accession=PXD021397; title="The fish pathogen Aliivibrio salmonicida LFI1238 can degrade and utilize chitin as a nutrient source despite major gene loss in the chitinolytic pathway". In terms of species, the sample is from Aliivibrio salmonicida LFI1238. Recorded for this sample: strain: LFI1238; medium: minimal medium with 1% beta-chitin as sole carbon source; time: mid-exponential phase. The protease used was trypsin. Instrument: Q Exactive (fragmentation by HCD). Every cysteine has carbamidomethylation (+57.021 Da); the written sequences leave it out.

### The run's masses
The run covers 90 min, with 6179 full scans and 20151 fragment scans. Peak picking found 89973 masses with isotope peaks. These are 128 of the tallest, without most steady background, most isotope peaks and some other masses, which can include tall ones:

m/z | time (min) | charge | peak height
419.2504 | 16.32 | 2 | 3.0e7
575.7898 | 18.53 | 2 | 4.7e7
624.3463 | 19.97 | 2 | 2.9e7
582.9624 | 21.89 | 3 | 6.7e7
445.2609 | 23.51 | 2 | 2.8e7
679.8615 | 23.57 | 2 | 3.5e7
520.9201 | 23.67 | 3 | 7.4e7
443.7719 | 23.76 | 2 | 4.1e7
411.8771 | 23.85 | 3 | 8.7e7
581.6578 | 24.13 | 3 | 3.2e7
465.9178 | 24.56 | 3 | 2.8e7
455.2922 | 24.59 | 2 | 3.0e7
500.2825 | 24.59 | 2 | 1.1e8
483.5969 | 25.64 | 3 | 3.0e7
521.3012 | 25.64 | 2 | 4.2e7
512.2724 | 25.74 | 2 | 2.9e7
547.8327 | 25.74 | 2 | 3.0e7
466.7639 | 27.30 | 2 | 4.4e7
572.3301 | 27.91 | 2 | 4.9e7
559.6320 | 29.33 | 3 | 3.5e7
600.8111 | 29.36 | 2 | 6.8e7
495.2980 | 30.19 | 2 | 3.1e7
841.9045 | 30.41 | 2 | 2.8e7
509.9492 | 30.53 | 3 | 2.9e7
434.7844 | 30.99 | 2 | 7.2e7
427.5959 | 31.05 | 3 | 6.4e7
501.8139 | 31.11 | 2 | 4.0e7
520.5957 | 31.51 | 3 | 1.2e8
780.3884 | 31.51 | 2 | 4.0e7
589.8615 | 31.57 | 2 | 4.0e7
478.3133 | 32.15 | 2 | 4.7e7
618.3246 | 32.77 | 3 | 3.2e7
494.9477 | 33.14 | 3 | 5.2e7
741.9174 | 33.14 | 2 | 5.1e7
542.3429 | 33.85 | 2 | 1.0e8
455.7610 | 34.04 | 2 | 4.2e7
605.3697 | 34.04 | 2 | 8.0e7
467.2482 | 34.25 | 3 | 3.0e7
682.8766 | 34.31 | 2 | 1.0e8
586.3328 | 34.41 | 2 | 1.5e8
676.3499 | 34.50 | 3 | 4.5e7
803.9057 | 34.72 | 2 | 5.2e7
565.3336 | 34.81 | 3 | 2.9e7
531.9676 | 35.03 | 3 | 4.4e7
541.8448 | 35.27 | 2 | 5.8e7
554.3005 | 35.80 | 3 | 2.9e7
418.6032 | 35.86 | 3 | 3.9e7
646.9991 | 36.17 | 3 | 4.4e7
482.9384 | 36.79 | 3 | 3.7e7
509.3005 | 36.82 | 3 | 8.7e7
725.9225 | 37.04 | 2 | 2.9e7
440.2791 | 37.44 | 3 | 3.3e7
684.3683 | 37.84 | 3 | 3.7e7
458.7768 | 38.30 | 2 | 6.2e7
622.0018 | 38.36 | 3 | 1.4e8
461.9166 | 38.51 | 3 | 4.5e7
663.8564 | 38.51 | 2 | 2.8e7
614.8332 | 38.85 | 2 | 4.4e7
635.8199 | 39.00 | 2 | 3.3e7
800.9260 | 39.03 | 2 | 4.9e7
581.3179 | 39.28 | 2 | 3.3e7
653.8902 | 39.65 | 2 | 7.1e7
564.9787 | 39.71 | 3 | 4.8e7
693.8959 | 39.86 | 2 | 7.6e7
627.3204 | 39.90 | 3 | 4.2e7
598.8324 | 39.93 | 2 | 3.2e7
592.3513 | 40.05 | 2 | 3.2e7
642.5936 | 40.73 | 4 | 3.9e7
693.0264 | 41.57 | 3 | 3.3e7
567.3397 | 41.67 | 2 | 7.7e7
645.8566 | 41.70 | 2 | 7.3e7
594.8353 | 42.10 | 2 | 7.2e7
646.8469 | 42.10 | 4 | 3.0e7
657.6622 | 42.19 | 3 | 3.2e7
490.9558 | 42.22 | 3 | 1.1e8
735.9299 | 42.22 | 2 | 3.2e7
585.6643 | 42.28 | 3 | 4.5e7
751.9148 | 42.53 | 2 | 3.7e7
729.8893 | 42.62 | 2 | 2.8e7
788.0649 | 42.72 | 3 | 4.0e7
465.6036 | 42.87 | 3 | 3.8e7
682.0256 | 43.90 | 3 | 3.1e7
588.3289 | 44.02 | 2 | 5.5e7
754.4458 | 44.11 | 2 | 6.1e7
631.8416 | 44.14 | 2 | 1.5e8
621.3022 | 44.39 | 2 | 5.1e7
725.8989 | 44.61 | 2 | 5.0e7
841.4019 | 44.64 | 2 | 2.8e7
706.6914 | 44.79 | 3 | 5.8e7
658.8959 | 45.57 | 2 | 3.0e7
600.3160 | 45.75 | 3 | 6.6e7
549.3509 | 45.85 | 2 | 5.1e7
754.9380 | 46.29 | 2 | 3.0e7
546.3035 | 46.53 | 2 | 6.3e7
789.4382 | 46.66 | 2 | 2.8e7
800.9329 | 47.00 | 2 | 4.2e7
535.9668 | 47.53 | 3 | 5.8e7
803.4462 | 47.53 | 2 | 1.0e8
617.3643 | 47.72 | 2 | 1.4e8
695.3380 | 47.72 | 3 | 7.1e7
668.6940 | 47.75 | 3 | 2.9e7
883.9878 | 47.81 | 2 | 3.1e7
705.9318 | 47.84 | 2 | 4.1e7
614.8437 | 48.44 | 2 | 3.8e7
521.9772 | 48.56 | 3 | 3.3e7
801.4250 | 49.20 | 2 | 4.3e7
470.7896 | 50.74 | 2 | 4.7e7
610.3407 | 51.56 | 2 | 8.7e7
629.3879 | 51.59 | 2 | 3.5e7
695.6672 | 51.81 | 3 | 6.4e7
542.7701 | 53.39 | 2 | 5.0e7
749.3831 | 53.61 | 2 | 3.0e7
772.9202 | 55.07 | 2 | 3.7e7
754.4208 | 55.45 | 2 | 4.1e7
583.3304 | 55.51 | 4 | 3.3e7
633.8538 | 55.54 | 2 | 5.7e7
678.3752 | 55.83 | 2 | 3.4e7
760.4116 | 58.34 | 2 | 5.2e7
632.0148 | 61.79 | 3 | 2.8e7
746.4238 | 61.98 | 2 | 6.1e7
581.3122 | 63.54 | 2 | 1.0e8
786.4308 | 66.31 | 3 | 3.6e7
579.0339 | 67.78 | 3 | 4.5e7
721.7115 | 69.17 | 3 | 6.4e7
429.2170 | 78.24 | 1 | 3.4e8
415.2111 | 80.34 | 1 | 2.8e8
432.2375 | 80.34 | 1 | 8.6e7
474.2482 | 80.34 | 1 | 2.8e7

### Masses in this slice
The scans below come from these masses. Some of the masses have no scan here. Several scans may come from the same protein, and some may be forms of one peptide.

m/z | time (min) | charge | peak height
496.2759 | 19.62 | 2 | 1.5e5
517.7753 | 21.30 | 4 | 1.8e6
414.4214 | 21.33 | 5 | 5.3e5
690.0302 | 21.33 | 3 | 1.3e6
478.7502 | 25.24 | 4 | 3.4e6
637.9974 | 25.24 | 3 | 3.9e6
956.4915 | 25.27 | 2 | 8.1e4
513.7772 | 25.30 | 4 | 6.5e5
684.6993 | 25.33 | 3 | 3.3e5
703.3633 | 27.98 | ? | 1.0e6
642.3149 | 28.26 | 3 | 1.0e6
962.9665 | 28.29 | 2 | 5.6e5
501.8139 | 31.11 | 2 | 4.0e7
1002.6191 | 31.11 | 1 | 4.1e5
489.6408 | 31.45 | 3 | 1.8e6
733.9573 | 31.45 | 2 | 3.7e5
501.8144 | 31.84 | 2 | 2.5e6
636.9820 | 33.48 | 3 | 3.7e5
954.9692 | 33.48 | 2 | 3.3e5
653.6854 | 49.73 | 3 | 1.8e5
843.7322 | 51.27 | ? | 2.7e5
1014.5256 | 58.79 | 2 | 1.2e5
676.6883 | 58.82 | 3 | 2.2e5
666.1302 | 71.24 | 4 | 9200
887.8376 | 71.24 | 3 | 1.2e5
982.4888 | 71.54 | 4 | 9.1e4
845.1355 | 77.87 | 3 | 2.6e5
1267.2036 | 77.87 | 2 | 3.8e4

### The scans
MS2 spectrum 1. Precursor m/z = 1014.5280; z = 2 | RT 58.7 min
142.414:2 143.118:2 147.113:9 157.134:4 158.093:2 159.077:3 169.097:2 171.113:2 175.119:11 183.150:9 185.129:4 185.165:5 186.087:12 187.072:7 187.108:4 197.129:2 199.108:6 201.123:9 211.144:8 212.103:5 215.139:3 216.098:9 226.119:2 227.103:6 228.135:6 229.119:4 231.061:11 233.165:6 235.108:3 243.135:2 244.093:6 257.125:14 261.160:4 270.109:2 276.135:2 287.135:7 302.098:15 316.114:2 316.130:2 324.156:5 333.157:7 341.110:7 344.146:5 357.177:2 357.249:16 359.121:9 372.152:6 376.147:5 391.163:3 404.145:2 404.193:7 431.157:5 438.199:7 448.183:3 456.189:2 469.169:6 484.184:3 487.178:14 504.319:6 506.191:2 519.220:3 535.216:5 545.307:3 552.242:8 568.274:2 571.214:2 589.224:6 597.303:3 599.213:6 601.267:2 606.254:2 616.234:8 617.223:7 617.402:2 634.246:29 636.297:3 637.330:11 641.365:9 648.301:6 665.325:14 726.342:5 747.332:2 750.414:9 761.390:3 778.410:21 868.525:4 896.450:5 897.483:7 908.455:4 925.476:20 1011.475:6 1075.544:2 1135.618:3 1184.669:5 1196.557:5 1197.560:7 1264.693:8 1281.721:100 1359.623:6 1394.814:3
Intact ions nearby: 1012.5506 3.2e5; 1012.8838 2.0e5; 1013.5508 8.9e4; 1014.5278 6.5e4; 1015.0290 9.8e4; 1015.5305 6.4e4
Peak annotations: 147.113 y1 | 357.249 y3 | 504.319 y4 | 617.402 y5 | 1184.669 y10 | 1281.721 y11 | 641.365 y11 2+ | 1394.814 y12 | 231.061 b2 | 302.098 b3 | 359.121 b4 | 487.178 b5 | 634.246 b6 | 747.332 b7 | 1264.693 y11-NH3 | 341.110 b4-H2O | 469.169 b5-H2O | 616.234 b6-H2O | 617.223 b6-NH3 | 606.254 a6 | 244.093 internal DAG | 257.125 internal AGQ | 324.156 internal PPE | 333.157 internal GQF | 372.152 internal DAGQ | 404.193 internal AGQF | 438.199 internal PPEN | 552.242 internal PPENN | 568.274 internal PENNI | 665.325 internal PPENNI
Interpretation: DDAGQFIPPENNIIFPLK [very strong, 99%]
Source protein: LPS-assembly protein LptD (imp, B6EL51)

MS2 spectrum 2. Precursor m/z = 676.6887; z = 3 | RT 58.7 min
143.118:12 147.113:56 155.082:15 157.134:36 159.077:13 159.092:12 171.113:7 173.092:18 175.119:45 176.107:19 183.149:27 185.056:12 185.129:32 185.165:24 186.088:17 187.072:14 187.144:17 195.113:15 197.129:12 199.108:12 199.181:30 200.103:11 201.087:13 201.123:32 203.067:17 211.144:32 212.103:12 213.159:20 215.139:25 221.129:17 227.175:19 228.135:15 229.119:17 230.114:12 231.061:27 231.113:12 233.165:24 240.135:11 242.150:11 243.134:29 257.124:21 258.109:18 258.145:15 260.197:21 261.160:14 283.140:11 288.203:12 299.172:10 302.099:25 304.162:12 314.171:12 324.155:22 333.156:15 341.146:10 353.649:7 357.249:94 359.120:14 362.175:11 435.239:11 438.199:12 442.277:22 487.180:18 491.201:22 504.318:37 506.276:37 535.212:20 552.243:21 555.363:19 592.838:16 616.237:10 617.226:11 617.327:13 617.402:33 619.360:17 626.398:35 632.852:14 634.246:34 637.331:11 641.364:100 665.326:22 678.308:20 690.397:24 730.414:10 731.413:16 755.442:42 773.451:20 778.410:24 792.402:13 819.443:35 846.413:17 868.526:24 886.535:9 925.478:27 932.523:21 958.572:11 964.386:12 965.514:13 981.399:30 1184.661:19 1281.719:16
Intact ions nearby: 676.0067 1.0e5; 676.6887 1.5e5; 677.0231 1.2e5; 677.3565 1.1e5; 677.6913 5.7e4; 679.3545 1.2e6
Same neutral mass as scan 1, in a different charge state and at about the same time. Shared peaks include scan 1's b6, y1, y3, y4, y5, y10, y11 and y11 2+.
Peak annotations: 147.113 y1 | 260.197 y2 | 357.249 y3 | 504.318 y4 | 617.402 y5 | 958.572 y8 | 1184.661 y10 | 592.838 y10 2+ | 1281.719 y11 | 641.364 y11 2+ | 231.061 b2 | 302.099 b3 | 359.120 b4 | 487.180 b5 | 634.246 b6 | 632.852 y11-NH3 2+ | 616.237 b6-H2O | 617.226 b6-NH3 | 203.067 a2 | 257.124 internal AGQ | 324.155 internal PPE | 333.156 internal GQF | 341.146 internal PEN | 438.199 internal PPEN | 552.243 internal PPENN | 665.326 internal PPENNI
Interpretation: DDAGQFIPPENNIIFPLK [very strong, 99%]
Source protein: LPS-assembly protein LptD (imp, B6EL51)

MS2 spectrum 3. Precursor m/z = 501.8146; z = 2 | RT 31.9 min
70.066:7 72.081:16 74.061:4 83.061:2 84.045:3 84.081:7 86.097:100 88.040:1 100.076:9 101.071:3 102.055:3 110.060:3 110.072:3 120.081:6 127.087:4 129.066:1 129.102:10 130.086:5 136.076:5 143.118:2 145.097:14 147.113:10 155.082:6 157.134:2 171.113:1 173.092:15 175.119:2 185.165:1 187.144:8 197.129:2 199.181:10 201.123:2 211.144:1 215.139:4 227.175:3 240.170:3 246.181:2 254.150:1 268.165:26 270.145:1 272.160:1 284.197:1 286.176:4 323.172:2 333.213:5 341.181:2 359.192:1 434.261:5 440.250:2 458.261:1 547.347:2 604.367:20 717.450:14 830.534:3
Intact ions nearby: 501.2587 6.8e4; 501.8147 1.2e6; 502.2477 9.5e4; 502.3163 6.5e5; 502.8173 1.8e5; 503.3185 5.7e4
Peak annotations: 147.113 y1 | 246.181 y2 | 333.213 y3 | 434.261 y4 | 547.347 y5 | 604.367 y6 | 717.450 y7 | 830.534 y8 | 173.092 b2 | 286.176 b3 | 129.102 y1-H2O | 130.086 y1-NH3 | 155.082 b2-H2O | 268.165 b3-H2O | 145.097 a2 | 143.118 internal LG-CO | 171.113 internal LG | 187.144 internal TI-CO | 197.129 internal TI-H2O | 199.181 internal IL-CO | 215.139 internal TI | 227.175 internal IL | 254.150 internal GLT-H2O | 272.160 internal GLT | 284.197 internal ILG | 359.192 internal GLTS | 72.081 imm. V | 74.061 imm. T | 84.081 imm. K-NH3 | 86.097 imm. L/I
Interpretation: ATILGLTSVK [very strong, 99%]
Source protein: Small ribosomal subunit protein uS5 (rpsE, B6EPU2)

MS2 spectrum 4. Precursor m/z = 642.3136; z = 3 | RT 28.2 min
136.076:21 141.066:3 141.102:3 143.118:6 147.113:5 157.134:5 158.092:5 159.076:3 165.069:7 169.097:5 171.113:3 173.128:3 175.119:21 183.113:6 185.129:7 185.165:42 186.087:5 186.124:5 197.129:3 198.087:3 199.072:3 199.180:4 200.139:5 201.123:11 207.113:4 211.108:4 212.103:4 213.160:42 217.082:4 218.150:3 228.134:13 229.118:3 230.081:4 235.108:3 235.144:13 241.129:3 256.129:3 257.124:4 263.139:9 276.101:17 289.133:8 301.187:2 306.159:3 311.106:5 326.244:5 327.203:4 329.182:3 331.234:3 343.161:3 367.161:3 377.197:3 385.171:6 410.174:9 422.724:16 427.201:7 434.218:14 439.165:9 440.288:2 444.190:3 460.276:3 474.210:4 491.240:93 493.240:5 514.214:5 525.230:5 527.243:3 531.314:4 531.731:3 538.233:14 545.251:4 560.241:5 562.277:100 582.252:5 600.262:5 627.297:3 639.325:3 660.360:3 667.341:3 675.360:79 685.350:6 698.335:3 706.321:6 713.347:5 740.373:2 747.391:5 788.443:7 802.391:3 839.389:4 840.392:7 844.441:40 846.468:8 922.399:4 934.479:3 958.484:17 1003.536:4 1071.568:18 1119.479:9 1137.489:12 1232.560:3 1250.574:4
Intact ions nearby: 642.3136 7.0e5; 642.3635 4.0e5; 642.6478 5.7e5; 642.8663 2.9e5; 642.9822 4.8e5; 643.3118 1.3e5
Peak annotations: 175.119 y1 | 306.159 y2 | 377.197 y3 | 434.218 y4 | 491.240 y5 | 562.277 y6 | 675.360 y7 | 788.443 y8 | 1003.536 y11 | 263.139 b2 | 410.174 b3 | 538.233 b4 | 706.321 b6 | 922.399 b8 | 1137.489 b11 | 1250.574 b12 | 158.092 y1-NH3 | 289.133 y2-NH3 | 474.210 y5-NH3 | 545.251 y6-NH3 | 685.350 y15-H2O 2+ | 1119.479 b11-H2O | 1232.560 b12-H2O | 235.144 a2 | 141.066 internal AS-H2O | 141.102 internal PA-CO | 143.118 internal GI-CO | 157.134 internal IA-CO | 159.076 internal AS | 169.097 internal PA | 171.113 internal GI | 185.129 internal IA | 186.087 internal AGG | 199.072 internal SE-H2O | 217.082 internal SE | 256.129 internal PAS | 257.124 internal AGGA | 276.101 internal M(ox)Q | 311.106 internal YM(ox) | 329.182 internal GTGI | 385.171 internal PASE | 439.165 internal YM(ox)Q | 444.190 internal M(ox)QPA | 136.076 imm. Y
Interpretation: VYM(ox)QPASEGTGIIAGGAMR [very strong, 99%]
Source protein: Small ribosomal subunit protein uS5 (rpsE, B6EPU2)
Probably co-isolated: IVINPSEAELAK/2 at m/z 642.36, with 147.113 y1 | 213.160 b2 | 218.150 y2 | 326.244 b3 | 331.234 y3 | 440.288 b4 | 460.276 y4 | 531.314 y5 | 660.360 y6 | 747.391 y7 | 844.441 y8 | 958.484 y9 | 1071.568 y10

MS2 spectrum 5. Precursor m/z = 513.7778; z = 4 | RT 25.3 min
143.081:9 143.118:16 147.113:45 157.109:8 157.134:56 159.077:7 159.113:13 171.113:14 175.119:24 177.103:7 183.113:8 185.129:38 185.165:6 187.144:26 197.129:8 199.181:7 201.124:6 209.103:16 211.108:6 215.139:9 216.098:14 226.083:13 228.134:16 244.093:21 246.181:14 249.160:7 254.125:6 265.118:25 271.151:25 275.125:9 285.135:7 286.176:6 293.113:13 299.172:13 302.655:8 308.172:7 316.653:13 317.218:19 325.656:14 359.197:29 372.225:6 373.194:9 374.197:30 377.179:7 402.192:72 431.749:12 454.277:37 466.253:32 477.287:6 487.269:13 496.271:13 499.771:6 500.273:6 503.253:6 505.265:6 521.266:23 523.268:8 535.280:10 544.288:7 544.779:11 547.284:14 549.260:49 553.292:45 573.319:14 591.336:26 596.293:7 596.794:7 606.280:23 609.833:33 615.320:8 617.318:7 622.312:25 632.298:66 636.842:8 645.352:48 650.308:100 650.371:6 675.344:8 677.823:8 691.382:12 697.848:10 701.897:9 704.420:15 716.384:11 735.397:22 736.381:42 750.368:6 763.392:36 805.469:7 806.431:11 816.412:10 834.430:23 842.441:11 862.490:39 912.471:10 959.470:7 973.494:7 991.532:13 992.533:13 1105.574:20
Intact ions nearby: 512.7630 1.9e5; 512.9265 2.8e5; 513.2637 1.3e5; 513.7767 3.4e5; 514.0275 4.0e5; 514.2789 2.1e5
Peak annotations: 147.113 y1 | 246.181 y2 | 317.218 y3 | 159.113 y3 2+ | 454.277 y4 | 591.336 y5 | 704.420 y6 | 805.469 y7 | 862.490 y8 | 431.749 y8 2+ | 991.532 y9 | 496.271 y9 2+ | 1105.574 y10 | 553.292 y10 2+ | 609.833 y11 2+ | 645.352 y12 2+ | 701.897 y13 2+ | 271.151 b2 | 402.192 b3 | 549.260 b4 | 650.308 b5 | 325.656 b5 2+ | 763.392 b6 | 834.430 b7 | 487.269 y9-H2O 2+ | 544.288 y10-H2O 2+ | 544.779 y10-NH3 2+ | 636.842 y12-NH3 2+ | 254.125 b2-NH3 | 632.298 b5-H2O | 316.653 b5-H2O 2+ | 373.194 b6-H2O 2+ | 816.412 b7-H2O | 374.197 a3 | 521.266 a4 | 622.312 a5 | 735.397 a6 | 806.431 a7 | 143.118 internal AV-CO | 157.134 internal IA-CO | 159.077 internal GT | 171.113 internal AV | 185.129 internal IA | 187.144 internal TI-CO | 197.129 internal TI-H2O | 209.103 internal HA | 215.139 internal TI | 216.098 internal NE-CO | 226.083 internal NE-H2O | 228.134 internal LN | 244.093 internal NE | 275.125 internal HH | 286.176 internal TIA | 299.172 internal ALN | 308.172 internal HAV | 992.533 y9 isotope
Interpretation: RNMFTIALNEGTLHHAVK [very strong, 99%]
Source protein: Small ribosomal subunit protein uS5 (rpsE, B6EPU2)

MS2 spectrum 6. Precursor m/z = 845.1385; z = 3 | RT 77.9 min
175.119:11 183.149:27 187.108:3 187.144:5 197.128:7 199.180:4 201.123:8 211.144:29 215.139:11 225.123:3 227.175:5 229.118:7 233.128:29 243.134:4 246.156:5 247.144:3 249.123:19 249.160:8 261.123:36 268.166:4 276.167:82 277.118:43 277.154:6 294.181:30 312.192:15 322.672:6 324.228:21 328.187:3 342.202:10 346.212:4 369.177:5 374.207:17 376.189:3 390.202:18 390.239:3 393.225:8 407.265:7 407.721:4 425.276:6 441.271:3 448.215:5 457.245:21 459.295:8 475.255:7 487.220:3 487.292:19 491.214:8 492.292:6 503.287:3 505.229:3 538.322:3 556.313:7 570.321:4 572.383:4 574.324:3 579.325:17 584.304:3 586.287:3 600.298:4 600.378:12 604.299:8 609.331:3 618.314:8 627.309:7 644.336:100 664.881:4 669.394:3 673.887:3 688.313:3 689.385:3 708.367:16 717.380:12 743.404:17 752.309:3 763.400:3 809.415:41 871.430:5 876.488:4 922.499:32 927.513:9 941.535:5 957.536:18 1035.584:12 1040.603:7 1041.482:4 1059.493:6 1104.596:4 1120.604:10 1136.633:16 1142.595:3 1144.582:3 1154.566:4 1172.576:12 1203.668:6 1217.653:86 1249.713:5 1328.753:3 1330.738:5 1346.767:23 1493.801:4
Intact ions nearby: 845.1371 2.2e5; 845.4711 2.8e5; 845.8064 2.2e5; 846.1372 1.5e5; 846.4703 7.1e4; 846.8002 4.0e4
Peak annotations: 175.119 y1 | 276.167 y2 | 448.215 y4 | 644.336 y6 | 322.672 y6 2+ | 743.404 y7 | 957.536 y9 | 1120.604 y10 | 1217.653 y11 | 609.331 y11 2+ | 1330.738 y12 | 1493.801 y13 | 277.118 b2 | 390.202 b3 | 503.287 b4 | 618.314 b5 | 717.380 b6 | 927.513 b8 | 1040.603 b9 | 1203.668 b10 | 627.309 y6-NH3 | 600.298 b5-H2O | 249.123 a2 | 689.385 a6 | 183.149 internal PI-CO | 187.144 internal IT-CO | 197.128 internal VP | 199.180 internal IL-CO | 201.123 internal TV | 211.144 internal PI | 215.139 internal IT | 225.123 internal EI-H2O | 227.175 internal IL | 229.118 internal LD | 233.128 internal PY-CO | 243.134 internal EI | 249.160 internal LY-CO | 261.123 internal PY | 277.154 internal LY | 324.228 internal PIL | 328.187 internal LDV | 342.202 internal ILD | 369.177 internal PVGD | 374.207 internal YLP | 390.239 internal ILY | 441.271 internal ILDV | 475.255 internal PYIT | 487.292 internal PILY | 574.324 internal PYITV | 600.378 internal PILYL
Interpretation: FEILDVPILYLPYITVPVGDTR [very strong, 99%]
Source protein: LPS-assembly protein LptD (imp, B6EL51)

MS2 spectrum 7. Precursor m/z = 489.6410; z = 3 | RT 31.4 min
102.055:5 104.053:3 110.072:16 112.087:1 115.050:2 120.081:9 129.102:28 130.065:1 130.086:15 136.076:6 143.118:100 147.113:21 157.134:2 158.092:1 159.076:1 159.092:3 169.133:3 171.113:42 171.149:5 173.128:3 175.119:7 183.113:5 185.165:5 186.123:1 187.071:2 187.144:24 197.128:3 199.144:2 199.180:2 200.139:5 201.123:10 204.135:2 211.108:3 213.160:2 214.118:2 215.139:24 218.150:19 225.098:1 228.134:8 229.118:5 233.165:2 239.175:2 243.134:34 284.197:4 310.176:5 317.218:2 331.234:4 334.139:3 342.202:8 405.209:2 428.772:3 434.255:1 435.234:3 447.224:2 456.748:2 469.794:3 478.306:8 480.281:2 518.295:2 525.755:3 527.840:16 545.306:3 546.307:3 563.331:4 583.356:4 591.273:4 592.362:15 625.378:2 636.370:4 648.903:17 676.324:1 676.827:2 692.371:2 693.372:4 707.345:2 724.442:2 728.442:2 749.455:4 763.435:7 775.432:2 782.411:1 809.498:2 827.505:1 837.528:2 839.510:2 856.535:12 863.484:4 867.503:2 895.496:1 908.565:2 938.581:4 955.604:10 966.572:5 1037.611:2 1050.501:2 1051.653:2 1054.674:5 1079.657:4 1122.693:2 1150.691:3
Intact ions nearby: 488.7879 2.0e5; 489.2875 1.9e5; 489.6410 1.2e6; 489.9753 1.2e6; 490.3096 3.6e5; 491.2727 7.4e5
Peak annotations: 147.113 y1 | 218.150 y2 | 331.234 y3 | 856.535 y8 | 428.772 y8 2+ | 955.604 y9 | 478.306 y9 2+ | 1054.674 y10 | 527.840 y10 2+ | 592.362 y11 2+ | 648.903 y12 2+ | 171.113 b2 | 284.197 b3 | 1037.611 b10 | 129.102 y1-H2O | 130.086 y1-NH3 | 200.139 y2-H2O | 201.123 y2-NH3 | 839.510 y8-NH3 | 938.581 y9-NH3 | 469.794 y9-NH3 2+ | 583.356 y11-H2O 2+ | 749.455 b8-H2O | 143.118 a2 | 171.149 internal VV-CO | 185.165 internal VL-CO | 186.123 internal NV-CO | 199.144 internal VV | 211.108 internal EV-H2O | 213.160 internal VL | 214.118 internal NV | 215.139 internal LE-CO | 229.118 internal EV | 243.134 internal LE | 342.202 internal VLE | 102.055 imm. E | 112.087 imm. R-NH3
Interpretation: AVLEVVGVRNVLAK [very strong, 99%]
Source protein: Small ribosomal subunit protein uS5 (rpsE, B6EPU2)

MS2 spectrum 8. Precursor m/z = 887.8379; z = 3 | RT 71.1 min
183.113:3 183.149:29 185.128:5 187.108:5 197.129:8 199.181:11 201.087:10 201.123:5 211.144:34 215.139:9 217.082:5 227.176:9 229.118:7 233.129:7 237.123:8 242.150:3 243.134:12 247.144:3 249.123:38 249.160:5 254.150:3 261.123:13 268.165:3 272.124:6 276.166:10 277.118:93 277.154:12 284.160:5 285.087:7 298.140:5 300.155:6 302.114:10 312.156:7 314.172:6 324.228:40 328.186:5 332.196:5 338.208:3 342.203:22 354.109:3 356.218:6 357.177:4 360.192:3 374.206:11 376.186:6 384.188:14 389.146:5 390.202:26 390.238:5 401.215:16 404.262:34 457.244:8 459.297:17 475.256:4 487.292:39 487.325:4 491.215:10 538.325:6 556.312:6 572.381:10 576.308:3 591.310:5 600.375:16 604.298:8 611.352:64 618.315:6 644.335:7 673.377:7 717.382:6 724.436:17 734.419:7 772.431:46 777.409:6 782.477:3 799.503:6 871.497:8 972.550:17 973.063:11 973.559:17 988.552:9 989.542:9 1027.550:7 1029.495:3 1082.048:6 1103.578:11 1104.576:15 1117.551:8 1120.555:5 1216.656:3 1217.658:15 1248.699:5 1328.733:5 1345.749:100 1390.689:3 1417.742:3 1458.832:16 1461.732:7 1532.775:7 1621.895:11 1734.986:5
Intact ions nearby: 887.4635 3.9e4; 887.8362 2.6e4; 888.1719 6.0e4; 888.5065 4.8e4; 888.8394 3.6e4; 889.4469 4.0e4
Compared with scan 6, the neutral mass is about 128.10 Da heavier. Recurring here: that scan's b2, b3, b5 and b6. Moved by the same mass: scan 6's y2 to 404.262 (y3 here), y4 to 576.308 (y5 here), y6 to 772.431 (y7 here), y7 to 871.497 (y8 here), y10 to 1248.699 (y11 here).
Peak annotations: 404.262 y3 | 576.308 y5 | 772.431 y7 | 871.497 y8 | 972.550 y9 | 1248.699 y11 | 1345.749 y12 | 673.377 y12 2+ | 1458.832 y13 | 1621.895 y14 | 1734.986 y15 | 973.063 y17 2+ | 277.118 b2 | 390.202 b3 | 618.315 b5 | 717.382 b6 | 1328.733 y12-NH3 | 249.123 a2 | 254.150 internal PVG | 272.124 internal VGD | 312.156 internal DVP | 324.228 internal PIL | 328.186 internal LDV | 338.208 internal EIL-H2O | 342.203 internal ILD | 356.218 internal EIL | 374.206 internal YLP | 390.238 internal ILY | 475.256 internal PYIT | 487.292 internal PILY | 600.375 internal PILYL | 973.559 y17 2+ isotope
Interpretation: FEILDVPILYLPYITVPVGDTRK [very strong, 99%]
Source protein: LPS-assembly protein LptD (imp, B6EL51)

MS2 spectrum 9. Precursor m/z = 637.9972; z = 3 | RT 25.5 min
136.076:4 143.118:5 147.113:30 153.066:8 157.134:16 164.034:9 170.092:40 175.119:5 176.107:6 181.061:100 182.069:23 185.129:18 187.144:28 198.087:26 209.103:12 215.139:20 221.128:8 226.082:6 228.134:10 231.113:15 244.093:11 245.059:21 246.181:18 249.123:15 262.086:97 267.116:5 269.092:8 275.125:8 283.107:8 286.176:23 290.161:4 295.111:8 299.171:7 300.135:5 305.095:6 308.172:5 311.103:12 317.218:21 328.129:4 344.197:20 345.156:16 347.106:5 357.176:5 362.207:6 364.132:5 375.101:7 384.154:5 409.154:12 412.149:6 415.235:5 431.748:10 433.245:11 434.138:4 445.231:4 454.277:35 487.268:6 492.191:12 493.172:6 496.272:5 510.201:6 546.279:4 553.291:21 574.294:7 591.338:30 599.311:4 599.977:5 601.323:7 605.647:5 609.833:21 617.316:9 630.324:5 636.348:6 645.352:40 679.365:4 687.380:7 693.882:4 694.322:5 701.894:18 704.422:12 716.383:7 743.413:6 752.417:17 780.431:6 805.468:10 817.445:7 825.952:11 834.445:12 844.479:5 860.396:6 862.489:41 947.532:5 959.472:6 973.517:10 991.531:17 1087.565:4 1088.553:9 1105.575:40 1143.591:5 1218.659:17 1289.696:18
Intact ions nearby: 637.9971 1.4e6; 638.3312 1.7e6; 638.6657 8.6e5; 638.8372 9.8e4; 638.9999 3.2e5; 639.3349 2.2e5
Against scan 5, the neutral mass is about 140.11 Da lighter. Shared peaks include that scan's y8 2+, y9, y9 2+, y10, y10 2+, y11 2+, y12 2+ and y13 2+. Shifted by that mass: scan 5's b3 to 262.086 (b2 here), b4 to 409.154 (b3 here), b5 to 510.201 (b4 here), b7 to 694.322 (b6 here).
Peak annotations: 147.113 y1 | 246.181 y2 | 317.218 y3 | 454.277 y4 | 591.338 y5 | 704.422 y6 | 805.468 y7 | 862.489 y8 | 431.748 y8 2+ | 991.531 y9 | 496.272 y9 2+ | 1105.575 y10 | 553.291 y10 2+ | 1218.659 y11 | 609.833 y11 2+ | 1289.696 y12 | 645.352 y12 2+ | 701.894 y13 2+ | 752.417 y14 2+ | 825.952 y15 2+ | 262.086 b2 | 409.154 b3 | 510.201 b4 | 694.322 b6 | 344.197 y6-NH3 2+ | 844.479 y8-H2O | 973.517 y9-H2O | 487.268 y9-H2O 2+ | 1087.565 y10-H2O | 1088.553 y10-NH3 | 601.323 y11-NH3 2+ | 636.348 y12-H2O 2+ | 743.413 y14-H2O 2+ | 817.445 y15-NH3 2+ | 198.087 b2-CH4SO | 245.059 b2-NH3 | 345.156 b3-CH4SO | 492.191 b4-H2O | 493.172 b4-NH3 | 630.324 b6-CH4SO | 157.134 internal IA-CO | 185.129 internal IA | 187.144 internal TI-CO | 209.103 internal HA | 215.139 internal TI | 221.128 internal FT-CO | 226.082 internal NE-H2O | 228.134 internal LN | 231.113 internal FT-H2O | 244.093 internal NE | 249.123 internal FT | 267.116 internal M(ox)F-CO | 275.125 internal HH | 286.176 internal TIA | 295.111 internal M(ox)F | 299.171 internal ALN | 308.172 internal HAV | 357.176 internal LNE | 362.207 internal FTI | 433.245 internal FTIA | 445.231 internal HHAV
Interpretation: NM(ox)FTIALNEGTLHHAVK [very strong, 99%]
Source protein: Small ribosomal subunit protein uS5 (rpsE, B6EPU2)

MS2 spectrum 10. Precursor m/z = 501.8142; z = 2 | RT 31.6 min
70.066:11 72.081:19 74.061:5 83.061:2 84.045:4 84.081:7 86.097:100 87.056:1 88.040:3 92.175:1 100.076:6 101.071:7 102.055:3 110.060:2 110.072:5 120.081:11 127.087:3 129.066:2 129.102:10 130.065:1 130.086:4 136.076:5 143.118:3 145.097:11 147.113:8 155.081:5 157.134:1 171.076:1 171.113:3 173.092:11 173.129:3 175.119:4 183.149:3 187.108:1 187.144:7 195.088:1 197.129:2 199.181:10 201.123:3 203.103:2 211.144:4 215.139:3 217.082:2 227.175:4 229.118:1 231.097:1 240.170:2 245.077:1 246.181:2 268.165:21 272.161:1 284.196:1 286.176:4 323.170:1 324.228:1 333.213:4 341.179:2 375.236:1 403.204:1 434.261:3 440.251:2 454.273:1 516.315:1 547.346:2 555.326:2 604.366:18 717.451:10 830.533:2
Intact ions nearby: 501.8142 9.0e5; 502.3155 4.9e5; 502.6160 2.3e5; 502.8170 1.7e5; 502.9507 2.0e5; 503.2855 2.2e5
The same precursor as scan 3 and at about the same time. Recurring here: scan 3's y1, y2, y3, y4, y5, y6, y7 and y8.
Peak annotations: 147.113 y1 | 246.181 y2 | 333.213 y3 | 434.261 y4 | 547.346 y5 | 604.366 y6 | 717.451 y7 | 830.533 y8 | 173.092 b2 | 286.176 b3 | 129.102 y1-H2O | 130.086 y1-NH3 | 155.081 b2-H2O | 268.165 b3-H2O | 145.097 a2 | 143.118 internal LG-CO | 171.113 internal LG | 187.108 internal SV | 187.144 internal TI-CO | 197.129 internal TI-H2O | 199.181 internal IL-CO | 215.139 internal TI | 227.175 internal IL | 272.161 internal GLT | 284.196 internal ILG | 72.081 imm. V | 74.061 imm. T | 84.081 imm. K-NH3 | 86.097 imm. L/I
Interpretation: ATILGLTSVK [very strong, 99%]
Source protein: Small ribosomal subunit protein uS5 (rpsE, B6EPU2)

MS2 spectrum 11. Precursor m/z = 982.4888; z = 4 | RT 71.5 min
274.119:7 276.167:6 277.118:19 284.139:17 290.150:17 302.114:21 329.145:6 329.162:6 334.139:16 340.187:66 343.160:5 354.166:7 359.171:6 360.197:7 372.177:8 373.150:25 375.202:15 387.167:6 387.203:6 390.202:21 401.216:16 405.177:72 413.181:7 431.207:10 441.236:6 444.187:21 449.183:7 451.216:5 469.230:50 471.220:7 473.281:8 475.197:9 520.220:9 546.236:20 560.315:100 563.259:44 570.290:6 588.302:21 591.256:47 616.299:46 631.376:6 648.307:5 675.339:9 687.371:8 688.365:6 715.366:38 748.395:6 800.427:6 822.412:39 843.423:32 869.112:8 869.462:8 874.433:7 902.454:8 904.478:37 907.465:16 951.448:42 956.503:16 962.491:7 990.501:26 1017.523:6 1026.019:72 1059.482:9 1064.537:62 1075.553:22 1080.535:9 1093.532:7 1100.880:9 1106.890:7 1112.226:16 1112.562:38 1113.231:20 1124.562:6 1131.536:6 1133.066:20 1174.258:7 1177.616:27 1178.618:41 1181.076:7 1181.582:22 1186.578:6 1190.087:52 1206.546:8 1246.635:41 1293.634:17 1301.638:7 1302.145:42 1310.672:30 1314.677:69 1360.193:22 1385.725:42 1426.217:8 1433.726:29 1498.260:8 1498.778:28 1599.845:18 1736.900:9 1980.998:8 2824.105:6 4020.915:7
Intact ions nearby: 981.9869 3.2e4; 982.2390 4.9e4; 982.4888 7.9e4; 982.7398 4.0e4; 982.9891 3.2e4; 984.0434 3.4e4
Peak annotations: no assignments
Interpretation: none found

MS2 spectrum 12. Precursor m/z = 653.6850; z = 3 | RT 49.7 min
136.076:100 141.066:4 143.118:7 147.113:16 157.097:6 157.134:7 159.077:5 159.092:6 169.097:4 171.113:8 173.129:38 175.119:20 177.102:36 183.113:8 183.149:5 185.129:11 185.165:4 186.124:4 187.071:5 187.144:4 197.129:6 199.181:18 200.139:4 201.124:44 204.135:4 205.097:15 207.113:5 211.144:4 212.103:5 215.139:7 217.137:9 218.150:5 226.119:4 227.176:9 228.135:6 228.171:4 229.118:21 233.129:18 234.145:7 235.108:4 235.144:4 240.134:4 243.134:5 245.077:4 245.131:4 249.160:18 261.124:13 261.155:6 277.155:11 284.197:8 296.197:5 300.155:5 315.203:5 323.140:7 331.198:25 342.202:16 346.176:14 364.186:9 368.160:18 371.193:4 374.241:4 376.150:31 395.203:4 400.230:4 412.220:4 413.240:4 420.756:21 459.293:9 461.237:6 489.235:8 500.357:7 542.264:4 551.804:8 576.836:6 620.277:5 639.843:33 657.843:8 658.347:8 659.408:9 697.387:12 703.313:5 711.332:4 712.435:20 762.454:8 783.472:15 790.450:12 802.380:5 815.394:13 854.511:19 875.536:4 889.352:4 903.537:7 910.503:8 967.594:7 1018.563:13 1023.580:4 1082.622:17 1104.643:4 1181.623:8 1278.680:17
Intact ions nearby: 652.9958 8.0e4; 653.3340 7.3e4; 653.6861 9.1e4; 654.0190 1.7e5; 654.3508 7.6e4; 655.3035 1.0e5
Peak annotations: 147.113 y1 | 234.145 y2 | 331.198 y3 | 459.293 y4 | 659.408 y6 | 790.450 y7 | 903.537 y8 | 1018.563 y9 | 1181.623 y10 | 1278.680 y11 | 639.843 y11 2+ | 205.097 b2 | 368.160 b3 | 157.097 y3-H2O 2+ | 177.102 a2 | 346.176 internal YLS-H2O | 364.186 internal YLS | 376.150 internal PYD | 461.237 internal SIPY | 489.235 internal IPYD | 620.277 internal PYDIM | 136.076 imm. Y
Interpretation: GFYLSIPYDIMTVKPSK [very strong, 99%]
Source protein: Outer membrane protein (VSAL_I0272, B6EPH7)

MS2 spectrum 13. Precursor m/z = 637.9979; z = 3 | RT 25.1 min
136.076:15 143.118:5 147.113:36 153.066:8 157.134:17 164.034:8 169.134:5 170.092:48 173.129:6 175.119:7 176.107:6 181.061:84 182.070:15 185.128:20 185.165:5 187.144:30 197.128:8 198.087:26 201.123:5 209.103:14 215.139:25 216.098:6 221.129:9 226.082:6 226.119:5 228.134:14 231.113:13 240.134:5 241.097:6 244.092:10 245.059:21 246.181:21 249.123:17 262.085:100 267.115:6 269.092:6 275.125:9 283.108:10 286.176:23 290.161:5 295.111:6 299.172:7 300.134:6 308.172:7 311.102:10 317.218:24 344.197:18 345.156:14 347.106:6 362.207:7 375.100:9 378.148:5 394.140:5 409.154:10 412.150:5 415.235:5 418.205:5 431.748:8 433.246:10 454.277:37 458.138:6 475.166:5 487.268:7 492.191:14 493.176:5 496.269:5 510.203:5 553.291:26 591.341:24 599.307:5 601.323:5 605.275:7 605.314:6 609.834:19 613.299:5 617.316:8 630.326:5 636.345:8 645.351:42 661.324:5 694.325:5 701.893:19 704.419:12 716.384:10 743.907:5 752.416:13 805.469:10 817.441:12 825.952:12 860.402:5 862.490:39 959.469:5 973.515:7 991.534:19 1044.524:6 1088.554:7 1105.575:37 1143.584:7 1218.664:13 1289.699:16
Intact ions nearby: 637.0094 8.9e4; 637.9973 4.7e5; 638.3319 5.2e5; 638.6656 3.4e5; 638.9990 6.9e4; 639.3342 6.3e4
Same precursor as scan 9 and at about the same time. Shared peaks include scan 9's y10 2+, y11, y11 2+, y12, y12 2+, y13 2+, y14 2+ and y15 2+.
Peak annotations: 147.113 y1 | 246.181 y2 | 317.218 y3 | 454.277 y4 | 591.341 y5 | 704.419 y6 | 805.469 y7 | 862.490 y8 | 431.748 y8 2+ | 991.534 y9 | 496.269 y9 2+ | 1105.575 y10 | 553.291 y10 2+ | 1218.664 y11 | 609.834 y11 2+ | 1289.699 y12 | 645.351 y12 2+ | 701.893 y13 2+ | 752.416 y14 2+ | 825.952 y15 2+ | 262.085 b2 | 409.154 b3 | 510.203 b4 | 694.325 b6 | 344.197 y6-NH3 2+ | 973.515 y9-H2O | 487.268 y9-H2O 2+ | 1088.554 y10-NH3 | 601.323 y11-NH3 2+ | 636.345 y12-H2O 2+ | 743.907 y14-NH3 2+ | 817.441 y15-NH3 2+ | 198.087 b2-CH4SO | 245.059 b2-NH3 | 345.156 b3-CH4SO | 492.191 b4-H2O | 493.176 b4-NH3 | 605.275 b5-H2O | 630.326 b6-CH4SO | 157.134 internal IA-CO | 185.128 internal IA | 187.144 internal TI-CO | 197.128 internal TI-H2O | 209.103 internal HA | 215.139 internal TI | 216.098 internal NE-CO | 221.129 internal FT-CO | 226.082 internal NE-H2O | 228.134 internal LN | 231.113 internal FT-H2O | 244.092 internal NE | 249.123 internal FT | 267.115 internal M(ox)F-CO | 275.125 internal HH | 286.176 internal TIA | 295.111 internal M(ox)F | 299.172 internal ALN | 308.172 internal HAV | 362.207 internal FTI | 433.246 internal FTIA
Interpretation: NM(ox)FTIALNEGTLHHAVK [very strong, 99%]
Source protein: Small ribosomal subunit protein uS5 (rpsE, B6EPU2)

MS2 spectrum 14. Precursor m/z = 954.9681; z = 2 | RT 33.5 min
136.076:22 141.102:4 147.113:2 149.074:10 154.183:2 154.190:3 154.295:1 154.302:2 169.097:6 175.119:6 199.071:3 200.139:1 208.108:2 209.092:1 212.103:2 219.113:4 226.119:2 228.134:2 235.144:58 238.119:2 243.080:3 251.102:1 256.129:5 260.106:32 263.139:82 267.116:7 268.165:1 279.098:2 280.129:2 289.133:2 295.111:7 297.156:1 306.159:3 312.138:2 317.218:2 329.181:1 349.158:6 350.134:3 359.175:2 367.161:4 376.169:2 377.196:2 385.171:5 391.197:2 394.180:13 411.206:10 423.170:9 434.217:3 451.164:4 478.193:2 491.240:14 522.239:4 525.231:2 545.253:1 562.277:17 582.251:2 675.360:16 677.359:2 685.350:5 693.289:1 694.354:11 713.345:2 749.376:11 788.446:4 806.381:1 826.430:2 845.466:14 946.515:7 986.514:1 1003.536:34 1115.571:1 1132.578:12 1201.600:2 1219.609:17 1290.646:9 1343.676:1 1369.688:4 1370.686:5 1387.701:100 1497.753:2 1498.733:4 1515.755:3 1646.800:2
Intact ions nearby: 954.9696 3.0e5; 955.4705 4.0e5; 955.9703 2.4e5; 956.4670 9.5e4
Compared with scan 4, this peptide measures about 16.00 Da lighter. The peaks in common include scan 4's y2, y3, y4, y5, y6, y7, y8 and y11. Moved by the same mass: scan 4's b3 to 394.180, b4 to 522.239.
Peak annotations: 175.119 y1 | 306.159 y2 | 377.196 y3 | 434.217 y4 | 491.240 y5 | 562.277 y6 | 675.360 y7 | 788.446 y8 | 845.466 y9 | 946.515 y10 | 1003.536 y11 | 1132.578 y12 | 1219.609 y13 | 1290.646 y14 | 1387.701 y15 | 694.354 y15 2+ | 1515.755 y16 | 1646.800 y17 | 263.139 b2 | 394.180 b3 | 522.239 b4 | 289.133 y2-NH3 | 545.253 y6-NH3 | 986.514 y11-NH3 | 1201.600 y13-H2O | 1369.688 y15-H2O | 1370.686 y15-NH3 | 685.350 y15-H2O 2+ | 1497.753 y16-H2O | 1498.733 y16-NH3 | 749.376 y16-H2O 2+ | 376.169 b3-H2O | 235.144 a2 | 141.102 internal PA-CO | 169.097 internal PA | 226.119 internal QP | 238.119 internal PAS-H2O | 256.129 internal PAS | 260.106 internal MQ | 267.116 internal YM-CO | 295.111 internal YM | 297.156 internal QPA | 329.181 internal GTGI | 385.171 internal PASE | 423.170 internal YMQ | 136.076 imm. Y
Interpretation: VYMQPASEGTGIIAGGAMR [very strong, 99%]
Source protein: Small ribosomal subunit protein uS5 (rpsE, B6EPU2)

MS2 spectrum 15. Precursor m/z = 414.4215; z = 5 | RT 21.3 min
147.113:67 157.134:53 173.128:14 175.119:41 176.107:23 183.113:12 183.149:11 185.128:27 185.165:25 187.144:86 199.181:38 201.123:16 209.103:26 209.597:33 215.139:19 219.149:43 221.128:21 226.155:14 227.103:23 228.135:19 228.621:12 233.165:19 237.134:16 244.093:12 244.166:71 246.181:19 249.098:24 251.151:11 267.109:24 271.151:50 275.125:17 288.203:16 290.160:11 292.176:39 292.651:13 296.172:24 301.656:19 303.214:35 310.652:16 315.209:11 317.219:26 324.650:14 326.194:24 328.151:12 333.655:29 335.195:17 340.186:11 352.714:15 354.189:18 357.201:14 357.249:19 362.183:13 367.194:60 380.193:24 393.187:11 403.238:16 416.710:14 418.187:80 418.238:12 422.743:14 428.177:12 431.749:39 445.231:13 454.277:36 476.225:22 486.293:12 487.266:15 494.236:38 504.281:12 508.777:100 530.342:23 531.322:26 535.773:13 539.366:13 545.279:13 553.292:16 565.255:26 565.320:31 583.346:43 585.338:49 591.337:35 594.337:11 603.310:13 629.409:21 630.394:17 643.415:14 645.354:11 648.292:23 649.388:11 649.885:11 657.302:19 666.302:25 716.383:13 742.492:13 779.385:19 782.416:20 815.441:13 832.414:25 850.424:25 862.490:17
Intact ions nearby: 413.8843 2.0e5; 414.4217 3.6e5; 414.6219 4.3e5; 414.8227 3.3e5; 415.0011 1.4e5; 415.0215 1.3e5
Relative to scan 5, this peptide measures about 15.99 Da heavier. Recurring here: that scan's y2, y3, y4, y5, y8, y8 2+, y10 2+ and y12 2+. Shifted by that mass, divided by the ion's charge: that scan's b3 to 418.187, b4 to 565.255, b5 to 666.302, b5 2+ to 333.655, b6 to 779.385.
Peak annotations: 147.113 y1 | 246.181 y2 | 317.219 y3 | 454.277 y4 | 591.337 y5 | 296.172 y5 2+ | 352.714 y6 2+ | 403.238 y7 2+ | 862.490 y8 | 431.749 y8 2+ | 553.292 y10 2+ | 645.354 y12 2+ | 271.151 b2 | 418.187 b3 | 209.597 b3 2+ | 565.255 b4 | 666.302 b5 | 333.655 b5 2+ | 779.385 b6 | 850.424 b7 | 422.743 y8-H2O 2+ | 487.266 y9-H2O 2+ | 354.189 b3-CH4SO | 648.292 b5-H2O | 324.650 b5-H2O 2+ | 832.414 b7-H2O | 416.710 b7-H2O 2+ | 445.231 internal HHAV
Interpretation: RNM(ox)FTIALNEGTLHHAVK [very strong, 99%]
Source protein: Small ribosomal subunit protein uS5 (rpsE, B6EPU2)

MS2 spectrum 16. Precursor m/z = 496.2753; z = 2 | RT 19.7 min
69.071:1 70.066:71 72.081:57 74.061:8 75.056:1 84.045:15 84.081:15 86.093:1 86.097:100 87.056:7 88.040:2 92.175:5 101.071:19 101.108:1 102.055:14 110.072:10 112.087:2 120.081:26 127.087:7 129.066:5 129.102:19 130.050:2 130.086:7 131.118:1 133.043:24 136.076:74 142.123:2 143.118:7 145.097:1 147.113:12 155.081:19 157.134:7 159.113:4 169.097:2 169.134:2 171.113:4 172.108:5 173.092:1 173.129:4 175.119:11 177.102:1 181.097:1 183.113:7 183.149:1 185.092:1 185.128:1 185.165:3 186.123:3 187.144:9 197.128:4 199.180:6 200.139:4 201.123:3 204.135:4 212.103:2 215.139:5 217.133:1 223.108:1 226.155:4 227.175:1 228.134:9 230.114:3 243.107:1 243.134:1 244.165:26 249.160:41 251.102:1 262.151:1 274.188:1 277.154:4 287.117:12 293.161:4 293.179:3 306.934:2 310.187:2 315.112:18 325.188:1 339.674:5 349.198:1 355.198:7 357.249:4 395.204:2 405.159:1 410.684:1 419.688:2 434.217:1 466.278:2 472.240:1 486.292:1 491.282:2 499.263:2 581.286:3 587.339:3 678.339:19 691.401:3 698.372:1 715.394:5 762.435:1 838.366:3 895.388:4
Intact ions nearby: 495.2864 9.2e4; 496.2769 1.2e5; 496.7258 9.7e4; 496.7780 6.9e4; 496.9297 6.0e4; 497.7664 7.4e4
Peak annotations: 147.113 y1 | 244.165 y2 | 486.292 y4 | 587.339 y5 | 715.394 y6 | 277.154 b2 | 129.102 y1-H2O | 130.086 y1-NH3 | 226.155 y2-H2O | 355.198 y3-H2O | 698.372 y6-NH3 | 349.198 y6-H2O 2+ | 249.160 a2 | 187.144 internal TL-CO | 197.128 internal TL-H2O | 212.103 internal QT-H2O | 215.139 internal TL | 230.114 internal QT | 243.134 internal LE | 472.240 internal QTLE | 70.066 imm. P | 74.061 imm. T | 84.045 imm. E-H2O | 84.081 imm. K-NH3 | 86.097 imm. L/I | 101.071 imm. Q | 101.108 imm. K | 102.055 imm. E | 136.076 imm. Y
Interpretation: YLQTLEPK [very strong, 98%]
Source protein: LPS-assembly protein LptD (imp, B6EL51)
Probably co-isolated: GAVASLTSVGK/2 at m/z 495.29, with 129.066 b2 | 204.135 y2 | 228.134 b3 | 491.282 y5 | 691.401 y7 | 762.435 y8

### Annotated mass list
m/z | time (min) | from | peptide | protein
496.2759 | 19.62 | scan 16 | YLQTLEPK | imp
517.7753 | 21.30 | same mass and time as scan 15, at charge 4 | RNM(ox)FTIALNEGTLHHAVK | rpsE
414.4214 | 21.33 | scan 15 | RNM(ox)FTIALNEGTLHHAVK | rpsE
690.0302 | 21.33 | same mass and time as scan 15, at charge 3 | RNM(ox)FTIALNEGTLHHAVK | rpsE
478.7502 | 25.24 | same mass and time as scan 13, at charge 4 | NM(ox)FTIALNEGTLHHAVK | rpsE
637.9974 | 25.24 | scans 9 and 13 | NM(ox)FTIALNEGTLHHAVK | rpsE
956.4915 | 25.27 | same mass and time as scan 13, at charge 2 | NM(ox)FTIALNEGTLHHAVK | rpsE
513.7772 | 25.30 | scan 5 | RNMFTIALNEGTLHHAVK | rpsE
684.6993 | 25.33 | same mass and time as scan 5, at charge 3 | RNMFTIALNEGTLHHAVK | rpsE
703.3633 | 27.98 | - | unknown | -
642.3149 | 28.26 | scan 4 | VYM(ox)QPASEGTGIIAGGAMR | rpsE
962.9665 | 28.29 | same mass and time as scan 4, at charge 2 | VYM(ox)QPASEGTGIIAGGAMR | rpsE
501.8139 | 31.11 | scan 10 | ATILGLTSVK | rpsE
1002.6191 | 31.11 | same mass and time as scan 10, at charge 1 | ATILGLTSVK | rpsE
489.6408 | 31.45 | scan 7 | AVLEVVGVRNVLAK | rpsE
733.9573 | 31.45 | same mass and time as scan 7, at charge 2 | AVLEVVGVRNVLAK | rpsE
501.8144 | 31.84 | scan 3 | ATILGLTSVK | rpsE
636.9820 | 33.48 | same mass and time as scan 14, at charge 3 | VYMQPASEGTGIIAGGAMR | rpsE
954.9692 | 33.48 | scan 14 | VYMQPASEGTGIIAGGAMR | rpsE
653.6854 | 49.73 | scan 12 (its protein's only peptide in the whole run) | GFYLSIPYDIMTVKPSK | Outer membrane protein (B6EPH7) (rests on one peptide)
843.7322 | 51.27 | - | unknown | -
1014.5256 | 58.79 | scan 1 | DDAGQFIPPENNIIFPLK | imp
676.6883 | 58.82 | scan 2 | DDAGQFIPPENNIIFPLK | imp
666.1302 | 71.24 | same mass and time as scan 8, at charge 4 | FEILDVPILYLPYITVPVGDTRK | imp
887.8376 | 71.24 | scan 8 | FEILDVPILYLPYITVPVGDTRK | imp
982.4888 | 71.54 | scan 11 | unknown | -
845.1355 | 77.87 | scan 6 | FEILDVPILYLPYITVPVGDTR | imp
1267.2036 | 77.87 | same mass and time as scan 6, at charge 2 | FEILDVPILYLPYITVPVGDTR | imp

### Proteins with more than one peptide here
- Scans 1, 2, 6, 8 and 16: 4 peptides of LPS-assembly protein LptD (imp, B6EL51). These scans cover residues 25-42, 207-229 and 499-506 of its 784 residues.
- Scans 3, 4, 5, 7, 9, 10, 13, 14 and 15: 5 peptides of Small ribosomal subunit protein uS5 (rpsE, B6EPU2). These scans cover residues 69-86, 94-126 and 139-148 of its 166 residues.